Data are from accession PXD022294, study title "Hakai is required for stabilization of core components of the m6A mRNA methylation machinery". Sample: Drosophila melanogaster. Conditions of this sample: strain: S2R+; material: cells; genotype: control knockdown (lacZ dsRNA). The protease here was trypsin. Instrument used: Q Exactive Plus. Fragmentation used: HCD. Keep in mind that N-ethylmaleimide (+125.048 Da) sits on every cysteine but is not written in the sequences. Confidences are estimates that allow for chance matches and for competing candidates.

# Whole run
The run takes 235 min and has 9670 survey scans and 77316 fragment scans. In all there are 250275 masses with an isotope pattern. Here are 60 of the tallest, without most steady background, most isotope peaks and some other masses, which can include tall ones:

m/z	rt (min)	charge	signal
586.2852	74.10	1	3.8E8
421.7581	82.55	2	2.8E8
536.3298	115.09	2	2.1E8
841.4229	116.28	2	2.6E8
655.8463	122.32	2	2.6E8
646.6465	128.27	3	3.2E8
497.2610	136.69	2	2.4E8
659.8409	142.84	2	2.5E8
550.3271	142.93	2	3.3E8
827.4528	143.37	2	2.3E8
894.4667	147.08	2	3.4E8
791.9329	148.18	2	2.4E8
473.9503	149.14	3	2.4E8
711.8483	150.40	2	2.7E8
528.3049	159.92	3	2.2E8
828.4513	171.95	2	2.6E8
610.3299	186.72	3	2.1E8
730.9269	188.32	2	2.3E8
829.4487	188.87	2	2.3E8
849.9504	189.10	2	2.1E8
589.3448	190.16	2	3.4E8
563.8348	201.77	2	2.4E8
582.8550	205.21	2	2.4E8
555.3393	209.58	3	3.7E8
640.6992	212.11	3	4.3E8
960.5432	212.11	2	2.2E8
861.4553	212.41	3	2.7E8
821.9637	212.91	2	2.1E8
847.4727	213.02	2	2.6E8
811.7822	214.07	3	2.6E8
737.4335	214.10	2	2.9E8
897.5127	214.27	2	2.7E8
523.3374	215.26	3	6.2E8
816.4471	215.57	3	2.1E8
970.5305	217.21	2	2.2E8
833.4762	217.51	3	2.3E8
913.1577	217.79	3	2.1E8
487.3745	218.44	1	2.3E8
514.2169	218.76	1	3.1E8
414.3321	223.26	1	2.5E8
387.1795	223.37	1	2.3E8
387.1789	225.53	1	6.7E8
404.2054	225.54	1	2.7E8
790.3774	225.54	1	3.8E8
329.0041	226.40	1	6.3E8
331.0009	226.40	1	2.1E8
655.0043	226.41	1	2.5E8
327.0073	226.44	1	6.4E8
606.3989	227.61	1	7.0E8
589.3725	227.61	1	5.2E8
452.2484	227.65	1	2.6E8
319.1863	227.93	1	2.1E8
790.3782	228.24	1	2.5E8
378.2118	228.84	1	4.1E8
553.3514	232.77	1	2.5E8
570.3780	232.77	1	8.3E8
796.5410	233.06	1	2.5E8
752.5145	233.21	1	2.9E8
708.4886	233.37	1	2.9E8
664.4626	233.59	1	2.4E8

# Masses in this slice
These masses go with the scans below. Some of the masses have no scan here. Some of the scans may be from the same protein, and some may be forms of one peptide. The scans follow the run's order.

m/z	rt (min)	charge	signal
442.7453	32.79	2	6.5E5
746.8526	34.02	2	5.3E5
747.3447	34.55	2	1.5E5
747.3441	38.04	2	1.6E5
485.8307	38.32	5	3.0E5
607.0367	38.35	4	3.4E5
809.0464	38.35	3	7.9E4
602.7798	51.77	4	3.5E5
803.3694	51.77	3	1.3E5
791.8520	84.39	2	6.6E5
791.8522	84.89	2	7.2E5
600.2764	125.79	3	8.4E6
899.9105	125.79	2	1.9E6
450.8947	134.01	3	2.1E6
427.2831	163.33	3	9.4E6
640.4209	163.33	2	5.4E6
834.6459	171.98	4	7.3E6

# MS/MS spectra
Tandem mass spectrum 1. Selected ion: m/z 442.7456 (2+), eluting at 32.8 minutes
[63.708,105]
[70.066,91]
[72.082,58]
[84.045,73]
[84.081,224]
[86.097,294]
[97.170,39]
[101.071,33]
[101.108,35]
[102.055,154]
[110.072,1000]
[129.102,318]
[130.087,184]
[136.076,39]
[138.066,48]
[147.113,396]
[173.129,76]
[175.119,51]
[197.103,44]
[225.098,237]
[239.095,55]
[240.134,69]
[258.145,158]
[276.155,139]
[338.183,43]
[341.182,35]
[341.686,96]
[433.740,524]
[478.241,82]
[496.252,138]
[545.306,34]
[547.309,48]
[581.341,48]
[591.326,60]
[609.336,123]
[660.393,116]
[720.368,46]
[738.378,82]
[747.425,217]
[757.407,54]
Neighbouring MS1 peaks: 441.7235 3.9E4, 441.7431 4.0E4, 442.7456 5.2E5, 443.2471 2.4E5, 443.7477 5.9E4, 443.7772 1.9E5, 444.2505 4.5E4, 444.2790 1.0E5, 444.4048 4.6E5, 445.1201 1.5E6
Fragment assignments: y1+ 147.11, y2+ 276.16, y5+ 547.31, y6+ 660.39, y7+ 747.43, b2+ 225.10, b3+ 338.18, b5+ 496.25, b6+ 609.34, b7+ 738.38, y1-H2O+ 129.10, y1-NH3+ 130.09, y2-H2O+ 258.15, b5-H2O+ 478.24, b6-H2O+ 591.33, b7-H2O+ 720.37, a2+ 197.10, a6+ 581.34, p-H2O++ 433.74, imm E-H2O 84.05, imm K-NH3 84.08, imm L/I 86.10, imm K 101.11, imm E 102.06, imm H 110.07
Best candidate: HSLSAIEK
Match confidence: 99%

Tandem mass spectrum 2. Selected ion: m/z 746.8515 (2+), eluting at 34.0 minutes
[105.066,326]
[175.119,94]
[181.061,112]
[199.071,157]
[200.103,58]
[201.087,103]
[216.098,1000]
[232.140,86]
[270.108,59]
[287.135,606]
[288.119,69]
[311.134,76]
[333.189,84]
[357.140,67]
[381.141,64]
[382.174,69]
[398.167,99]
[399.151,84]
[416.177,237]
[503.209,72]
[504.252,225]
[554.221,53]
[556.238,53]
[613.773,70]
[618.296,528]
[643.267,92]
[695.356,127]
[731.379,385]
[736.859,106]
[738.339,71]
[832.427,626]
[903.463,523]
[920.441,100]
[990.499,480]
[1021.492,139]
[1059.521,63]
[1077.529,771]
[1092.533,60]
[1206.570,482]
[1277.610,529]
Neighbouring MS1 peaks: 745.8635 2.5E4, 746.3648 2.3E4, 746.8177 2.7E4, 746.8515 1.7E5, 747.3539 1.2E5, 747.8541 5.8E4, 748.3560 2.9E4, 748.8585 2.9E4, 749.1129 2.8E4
Fragment assignments: y1+ 175.12, y2+ 232.14, y3+ 333.19, y5+ 504.25, y6+ 618.30, y7+ 731.38, y8+ 832.43, y9+ 903.46, y10+ 990.50, y11+ 1077.53, y12+ 1206.57, y13+ 1277.61, b2+ 216.10, b3+ 287.14, b4+ 416.18, b5+ 503.21, y11-H2O+ 1059.52, b2-NH3+ 199.07, b3-NH3+ 270.11, b4-H2O+ 398.17, b4-NH3+ 399.15, b7-H2O+ 643.27, p-NH3++ 738.34, int(QA) 200.10, int(AE) 201.09, int(AES) 288.12
Best candidate: SQAESSATINGNTGR
Match confidence: 99%

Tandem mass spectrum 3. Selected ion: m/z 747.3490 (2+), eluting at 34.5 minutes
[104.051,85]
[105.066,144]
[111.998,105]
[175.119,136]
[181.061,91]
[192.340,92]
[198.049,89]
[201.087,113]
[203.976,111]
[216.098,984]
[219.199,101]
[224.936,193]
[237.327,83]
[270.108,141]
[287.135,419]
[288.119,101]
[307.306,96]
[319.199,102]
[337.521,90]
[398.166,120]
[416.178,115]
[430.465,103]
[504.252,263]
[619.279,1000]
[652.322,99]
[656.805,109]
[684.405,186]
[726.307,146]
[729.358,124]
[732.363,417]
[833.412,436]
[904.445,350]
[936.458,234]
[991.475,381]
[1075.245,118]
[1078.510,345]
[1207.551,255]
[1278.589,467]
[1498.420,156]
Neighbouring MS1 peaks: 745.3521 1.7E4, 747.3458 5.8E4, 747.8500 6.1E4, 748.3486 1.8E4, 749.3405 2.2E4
Compared with scan 2, this peptide measures about 1.00 Da heavier. The peaks in common include that scan's b2+, b3+, b4+, y1+ and y5+. Shifted by that mass: that scan's y6+ to 619.28, y7+ to 732.36, y8+ to 833.41, y9+ to 904.45, y10+ to 991.48.
Fragment assignments: y1+ 175.12, y5+ 504.25, y6+ 619.28, y7+ 732.36, y8+ 833.41, y9+ 904.45, y10+ 991.48, y11+ 1078.51, y12+ 1207.55, y13+ 1278.59, b2+ 216.10, b3+ 287.14, b4+ 416.18, b3-NH3+ 270.11, b4-H2O+ 398.17, int(AE) 201.09, int(AES) 288.12
Best candidate: SQAESSATIN[Deamidated]GNTGR
Match confidence: 90%

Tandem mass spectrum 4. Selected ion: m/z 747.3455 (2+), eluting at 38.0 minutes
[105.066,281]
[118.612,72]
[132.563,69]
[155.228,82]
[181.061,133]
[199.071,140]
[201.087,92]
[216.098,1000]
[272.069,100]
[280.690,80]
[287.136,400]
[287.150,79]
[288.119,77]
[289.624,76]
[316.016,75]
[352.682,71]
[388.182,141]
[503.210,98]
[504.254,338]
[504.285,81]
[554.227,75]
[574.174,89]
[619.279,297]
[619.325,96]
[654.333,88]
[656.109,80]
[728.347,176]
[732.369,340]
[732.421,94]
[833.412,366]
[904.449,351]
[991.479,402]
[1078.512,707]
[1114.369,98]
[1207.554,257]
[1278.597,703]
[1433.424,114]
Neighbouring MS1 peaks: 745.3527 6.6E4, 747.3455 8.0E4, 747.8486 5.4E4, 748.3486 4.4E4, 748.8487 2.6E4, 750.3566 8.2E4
The same precursor as scan 3, but 4 min later. The peaks in common include that scan's y6+, y7+, y8+, y9+, y10+, y11+, y12+ and y13+.
Fragment assignments: y5+ 504.25, y6+ 619.28, y7+ 732.37, y8+ 833.41, y9+ 904.45, y10+ 991.48, y11+ 1078.51, y12+ 1207.55, y13+ 1278.60, b2+ 216.10, b3+ 287.14, b5+ 503.21, b2-NH3+ 199.07, int(AE) 201.09, int(AES) 288.12
Best candidate: SQAESSATIN[Deamidated]GNTGR
Match confidence: 98%

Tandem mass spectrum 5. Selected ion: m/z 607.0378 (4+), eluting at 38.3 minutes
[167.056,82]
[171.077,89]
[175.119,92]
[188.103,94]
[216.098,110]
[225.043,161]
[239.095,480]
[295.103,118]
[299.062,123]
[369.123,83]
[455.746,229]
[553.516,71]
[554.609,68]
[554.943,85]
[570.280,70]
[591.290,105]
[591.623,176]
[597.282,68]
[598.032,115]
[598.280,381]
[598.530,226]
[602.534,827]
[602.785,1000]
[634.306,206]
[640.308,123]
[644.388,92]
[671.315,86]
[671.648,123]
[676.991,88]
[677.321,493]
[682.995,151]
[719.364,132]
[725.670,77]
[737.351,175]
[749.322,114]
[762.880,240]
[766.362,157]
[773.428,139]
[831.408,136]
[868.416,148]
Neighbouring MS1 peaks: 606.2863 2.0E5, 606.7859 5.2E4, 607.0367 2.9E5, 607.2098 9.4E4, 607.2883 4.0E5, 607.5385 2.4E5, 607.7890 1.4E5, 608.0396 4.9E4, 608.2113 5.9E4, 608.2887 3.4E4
Fragment assignments: y1+ 175.12, y5+ 644.39, y6+ 773.43, y7++ 455.75, y9++ 570.28, y12++ 719.36, y13++ 762.88, y14++ 831.41, y14+++ 554.61, y16+++ 640.31, y17+++ 683.00, y18+++ 737.35, y19+++ 766.36, b2+ 216.10, b13-H2O++ 749.32, a2+ 188.10, p-H2O++++ 602.53, p-NH3++++ 602.79, y14+++ isotope 554.94
Best candidate: QSYQEQHSANINDHENVQKR
Match confidence: 99%

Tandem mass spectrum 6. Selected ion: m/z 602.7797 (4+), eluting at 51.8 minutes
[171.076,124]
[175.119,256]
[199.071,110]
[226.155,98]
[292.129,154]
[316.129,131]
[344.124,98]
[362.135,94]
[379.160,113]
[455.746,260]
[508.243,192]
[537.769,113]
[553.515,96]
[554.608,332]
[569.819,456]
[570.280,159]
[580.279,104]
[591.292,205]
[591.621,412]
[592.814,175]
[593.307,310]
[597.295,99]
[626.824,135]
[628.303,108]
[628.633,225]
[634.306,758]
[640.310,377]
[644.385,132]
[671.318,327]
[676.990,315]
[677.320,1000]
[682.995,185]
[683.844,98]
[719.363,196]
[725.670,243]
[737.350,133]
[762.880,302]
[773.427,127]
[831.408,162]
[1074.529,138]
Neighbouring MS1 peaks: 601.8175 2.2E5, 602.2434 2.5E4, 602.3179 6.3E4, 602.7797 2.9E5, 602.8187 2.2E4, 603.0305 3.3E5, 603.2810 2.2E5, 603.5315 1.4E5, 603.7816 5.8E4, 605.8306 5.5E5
Against scan 5, this peptide measures about 17.03 Da lighter. The peaks in common include that scan's y9++, y12++, y13++, y14++, y14+++, y16+++, y17+++ and y18+++. Shifted by that mass: that scan's b2+ to 199.07.
Fragment assignments: y1+ 175.12, y5+ 644.39, y6+ 773.43, y7++ 455.75, y9++ 570.28, y10++ 626.82, y11++ 683.84, y12++ 719.36, y13++ 762.88, y14++ 831.41, y14+++ 554.61, y15+++ 597.30, y16+++ 640.31, y17+++ 683.00, y18+++ 737.35, b2+ 199.07, b3+ 362.14, b3-H2O+ 344.12, a2+ 171.08, int(SYQ) 379.16
Best candidate: [Gln->pyro-Glu]-QSYQEQHSANINDHENVQKR
Match confidence: 99%

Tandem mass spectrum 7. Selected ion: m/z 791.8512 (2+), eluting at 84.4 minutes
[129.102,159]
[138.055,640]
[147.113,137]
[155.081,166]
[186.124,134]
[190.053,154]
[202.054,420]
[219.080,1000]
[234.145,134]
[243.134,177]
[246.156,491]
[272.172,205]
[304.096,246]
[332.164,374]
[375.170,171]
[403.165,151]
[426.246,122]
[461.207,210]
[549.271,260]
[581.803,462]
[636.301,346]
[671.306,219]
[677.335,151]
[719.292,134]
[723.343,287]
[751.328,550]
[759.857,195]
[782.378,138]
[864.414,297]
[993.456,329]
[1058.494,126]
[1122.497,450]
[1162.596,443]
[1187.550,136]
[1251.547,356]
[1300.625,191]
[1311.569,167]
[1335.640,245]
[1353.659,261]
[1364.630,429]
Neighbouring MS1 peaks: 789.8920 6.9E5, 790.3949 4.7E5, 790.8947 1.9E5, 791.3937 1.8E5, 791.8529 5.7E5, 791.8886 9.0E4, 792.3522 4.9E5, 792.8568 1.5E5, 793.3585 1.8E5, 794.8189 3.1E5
Fragment assignments: y1+ 147.11, y2+ 234.15, y5+ 549.27, y6+ 636.30, y7+ 751.33, y8+ 864.41, y9+ 993.46, y10+ 1122.50, y11+ 1251.55, y12+ 1364.63, b2+ 219.08, b3+ 332.16, b4+ 461.21, b6+ 719.29, y1-H2O+ 129.10, y10-CH4SO+ 1058.49, y11-CH4SO+ 1187.55, y12-CH4SO+ 1300.63, b2-CH4SO+ 155.08, p-CH4SO++ 759.86, int(LE) 243.13, int(SPM[Oxidation]A) 403.17
Best candidate: AM[Oxidation]LEEEIDSPM[Oxidation]ASK
Match confidence: 99%

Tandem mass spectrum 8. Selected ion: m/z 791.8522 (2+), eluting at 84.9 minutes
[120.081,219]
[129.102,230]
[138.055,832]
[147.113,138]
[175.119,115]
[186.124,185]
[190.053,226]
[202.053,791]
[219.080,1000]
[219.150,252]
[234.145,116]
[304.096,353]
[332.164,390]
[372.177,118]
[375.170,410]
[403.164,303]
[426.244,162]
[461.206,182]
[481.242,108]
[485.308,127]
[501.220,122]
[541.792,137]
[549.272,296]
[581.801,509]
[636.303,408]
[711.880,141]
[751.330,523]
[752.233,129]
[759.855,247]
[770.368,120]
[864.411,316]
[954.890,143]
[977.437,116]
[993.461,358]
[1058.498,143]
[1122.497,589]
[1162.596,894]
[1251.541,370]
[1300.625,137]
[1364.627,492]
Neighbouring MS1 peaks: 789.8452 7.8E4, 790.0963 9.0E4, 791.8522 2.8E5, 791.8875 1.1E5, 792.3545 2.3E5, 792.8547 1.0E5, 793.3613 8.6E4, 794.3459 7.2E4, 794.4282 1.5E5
The same precursor as scan 7 and at about the same time. The peaks in common include scan 7's y5+, y6+, y7+, y8+, y9+, y10+, y11+ and y12+.
Fragment assignments: y1+ 147.11, y2+ 234.15, y5+ 549.27, y6+ 636.30, y7+ 751.33, y8+ 864.41, y9+ 993.46, y10+ 1122.50, y11+ 1251.54, y12+ 1364.63, b2+ 219.08, b3+ 332.16, b4+ 461.21, y1-H2O+ 129.10, y10-CH4SO+ 1058.50, y12-CH4SO+ 1300.63, p-CH4SO++ 759.86, int(LEE) 372.18, int(SPM[Oxidation]A) 403.16, int(LEEE) 501.22
Best candidate: AM[Oxidation]LEEEIDSPM[Oxidation]ASK
Match confidence: 99%

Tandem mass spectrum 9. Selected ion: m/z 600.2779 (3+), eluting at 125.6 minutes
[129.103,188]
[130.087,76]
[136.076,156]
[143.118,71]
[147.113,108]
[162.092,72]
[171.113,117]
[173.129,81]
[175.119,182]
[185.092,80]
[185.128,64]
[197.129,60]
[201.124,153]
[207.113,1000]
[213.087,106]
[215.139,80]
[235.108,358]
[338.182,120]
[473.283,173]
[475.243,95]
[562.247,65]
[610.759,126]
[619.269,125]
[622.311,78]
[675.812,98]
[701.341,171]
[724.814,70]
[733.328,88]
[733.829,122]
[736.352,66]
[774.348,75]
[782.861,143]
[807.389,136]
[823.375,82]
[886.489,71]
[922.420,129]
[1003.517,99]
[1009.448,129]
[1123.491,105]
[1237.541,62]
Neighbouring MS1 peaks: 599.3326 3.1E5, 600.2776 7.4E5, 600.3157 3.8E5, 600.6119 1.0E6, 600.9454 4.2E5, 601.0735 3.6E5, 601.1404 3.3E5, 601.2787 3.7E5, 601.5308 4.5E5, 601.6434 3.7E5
Fragment assignments: y1+ 175.12, y2+ 338.18, y3+ 475.24, y4+ 622.31, y5+ 736.35, y6+ 807.39, y7+ 922.42, y8+ 1009.45, y9+ 1123.49, y9++ 562.25, y10+ 1237.54, y10++ 619.27, y11++ 675.81, y12++ 733.33, y13++ 782.86, b2+ 235.11, y10-NH3++ 610.76, y12-NH3++ 724.81, y13-NH3++ 774.35, a2+ 207.11, imm Y 136.08, y12++ isotope 733.83
Best candidate: SFVDLNNSDANFHYR
Match confidence: 99%

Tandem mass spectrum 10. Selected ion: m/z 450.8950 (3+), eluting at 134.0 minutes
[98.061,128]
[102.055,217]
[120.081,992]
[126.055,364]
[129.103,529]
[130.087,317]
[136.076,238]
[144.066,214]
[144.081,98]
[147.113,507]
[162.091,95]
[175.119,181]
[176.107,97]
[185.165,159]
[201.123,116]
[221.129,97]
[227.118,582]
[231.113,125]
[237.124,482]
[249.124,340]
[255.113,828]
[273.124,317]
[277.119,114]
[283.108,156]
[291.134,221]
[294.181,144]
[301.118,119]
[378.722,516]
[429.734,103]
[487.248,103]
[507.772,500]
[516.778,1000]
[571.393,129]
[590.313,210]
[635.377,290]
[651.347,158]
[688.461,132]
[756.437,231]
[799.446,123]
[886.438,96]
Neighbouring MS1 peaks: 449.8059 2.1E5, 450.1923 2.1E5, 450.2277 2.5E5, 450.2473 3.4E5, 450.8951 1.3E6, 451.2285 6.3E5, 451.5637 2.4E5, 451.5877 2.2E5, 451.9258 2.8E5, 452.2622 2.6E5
Fragment assignments: none
Best candidate: unknown

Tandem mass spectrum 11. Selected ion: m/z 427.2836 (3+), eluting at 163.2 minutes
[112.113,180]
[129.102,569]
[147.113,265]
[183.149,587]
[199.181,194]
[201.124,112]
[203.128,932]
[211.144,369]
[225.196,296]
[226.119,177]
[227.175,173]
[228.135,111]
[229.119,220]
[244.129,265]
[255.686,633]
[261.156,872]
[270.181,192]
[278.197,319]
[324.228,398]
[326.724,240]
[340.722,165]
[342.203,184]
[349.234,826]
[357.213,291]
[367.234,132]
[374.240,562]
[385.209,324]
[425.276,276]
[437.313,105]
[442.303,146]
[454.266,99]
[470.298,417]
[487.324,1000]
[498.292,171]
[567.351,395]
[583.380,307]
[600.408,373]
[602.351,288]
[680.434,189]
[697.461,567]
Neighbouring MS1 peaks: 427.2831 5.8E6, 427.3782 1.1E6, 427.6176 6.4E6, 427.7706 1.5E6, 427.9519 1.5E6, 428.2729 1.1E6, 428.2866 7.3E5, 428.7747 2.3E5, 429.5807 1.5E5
Fragment assignments: y1+ 147.11, y2+ 261.16, y3+ 374.24, y4+ 487.32, y5+ 600.41, y6+ 697.46, y6++ 349.23, b3+ 357.21, b4+ 470.30, b5+ 583.38, b6+ 680.43, b6++ 340.72, y1-H2O+ 129.10, y2-NH3+ 244.13, a4+ 442.30, int(LP-CO) 183.15, int(LL-CO) 199.18, int(DL-CO) 201.12, int(LP) 211.14, int(LL) 227.18, int(IN) 228.14, int(DL) 229.12, int(LLP) 324.23, int(DLL) 342.20, int(LLPI) 437.31
Best candidate: IKDLLPILINK
Match confidence: 99%

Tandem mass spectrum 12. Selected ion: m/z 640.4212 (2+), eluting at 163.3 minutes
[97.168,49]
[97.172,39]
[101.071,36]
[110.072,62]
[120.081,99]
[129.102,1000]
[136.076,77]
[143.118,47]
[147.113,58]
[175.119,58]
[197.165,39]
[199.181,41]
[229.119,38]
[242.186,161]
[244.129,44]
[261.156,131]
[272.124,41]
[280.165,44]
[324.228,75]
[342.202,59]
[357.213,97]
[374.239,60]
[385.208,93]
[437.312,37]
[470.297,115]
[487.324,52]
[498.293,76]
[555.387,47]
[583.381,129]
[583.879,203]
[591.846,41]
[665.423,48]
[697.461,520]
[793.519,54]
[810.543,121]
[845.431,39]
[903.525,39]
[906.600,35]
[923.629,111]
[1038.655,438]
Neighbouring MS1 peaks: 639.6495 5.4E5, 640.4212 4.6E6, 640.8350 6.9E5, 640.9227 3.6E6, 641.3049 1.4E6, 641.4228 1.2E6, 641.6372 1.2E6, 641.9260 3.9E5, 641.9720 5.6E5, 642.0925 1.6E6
Same neutral mass as scan 11, at another charge and at about the same time. Recurring here: scan 11's b3+, b4+, b5+, y1+, y2+, y3+, y4+ and y6+.
Fragment assignments: y1+ 147.11, y2+ 261.16, y3+ 374.24, y4+ 487.32, y6+ 697.46, y7+ 810.54, y8+ 923.63, y9+ 1038.66, y10++ 583.88, b2+ 242.19, b3+ 357.21, b4+ 470.30, b5+ 583.38, b7+ 793.52, b8+ 906.60, y1-H2O+ 129.10, y2-NH3+ 244.13, a5+ 555.39, int(DL) 229.12, int(LLP) 324.23, int(DLL) 342.20, int(LLPI) 437.31
Best candidate: IKDLLPILINK
Match confidence: 99%

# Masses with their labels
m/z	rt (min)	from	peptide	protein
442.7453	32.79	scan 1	HSLSAIEK	LD09503p (Q95RV6)
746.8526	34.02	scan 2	SQAESSATINGNTGR	LD09503p (Q95RV6)
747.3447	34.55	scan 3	SQAESSATIN[Deamidated]GNTGR	LD09503p (Q95RV6)
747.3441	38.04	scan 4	SQAESSATIN[Deamidated]GNTGR	LD09503p (Q95RV6)
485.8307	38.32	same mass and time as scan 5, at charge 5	QSYQEQHSANINDHENVQKR	LD09503p (Q95RV6)
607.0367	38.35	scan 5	QSYQEQHSANINDHENVQKR	LD09503p (Q95RV6)
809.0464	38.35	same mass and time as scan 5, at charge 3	QSYQEQHSANINDHENVQKR	LD09503p (Q95RV6)
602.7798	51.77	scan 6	[Gln->pyro-Glu]-QSYQEQHSANINDHENVQKR	LD09503p (Q95RV6)
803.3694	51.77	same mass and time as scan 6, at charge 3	[Gln->pyro-Glu]-QSYQEQHSANINDHENVQKR	LD09503p (Q95RV6)
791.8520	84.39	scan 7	AM[Oxidation]LEEEIDSPM[Oxidation]ASK	LD09503p (Q95RV6)
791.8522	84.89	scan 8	AM[Oxidation]LEEEIDSPM[Oxidation]ASK	LD09503p (Q95RV6)
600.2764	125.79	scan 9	SFVDLNNSDANFHYR	LD09503p (Q95RV6)
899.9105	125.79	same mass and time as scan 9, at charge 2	SFVDLNNSDANFHYR	LD09503p (Q95RV6)
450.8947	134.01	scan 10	unknown	-
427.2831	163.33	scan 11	IKDLLPILINK	LD09503p (Q95RV6)
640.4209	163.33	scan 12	IKDLLPILINK	LD09503p (Q95RV6)
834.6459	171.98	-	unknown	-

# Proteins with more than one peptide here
- Scans 1, 2, 3, 4, 5, 6, 7, 8, 9, 11 and 12: 6 peptides of LD09503p (CG4877, Q95RV6). These scans cover residues 793-807, 884-894, 905-926, 1081-1100 and 1122-1136 of its 1177 residues.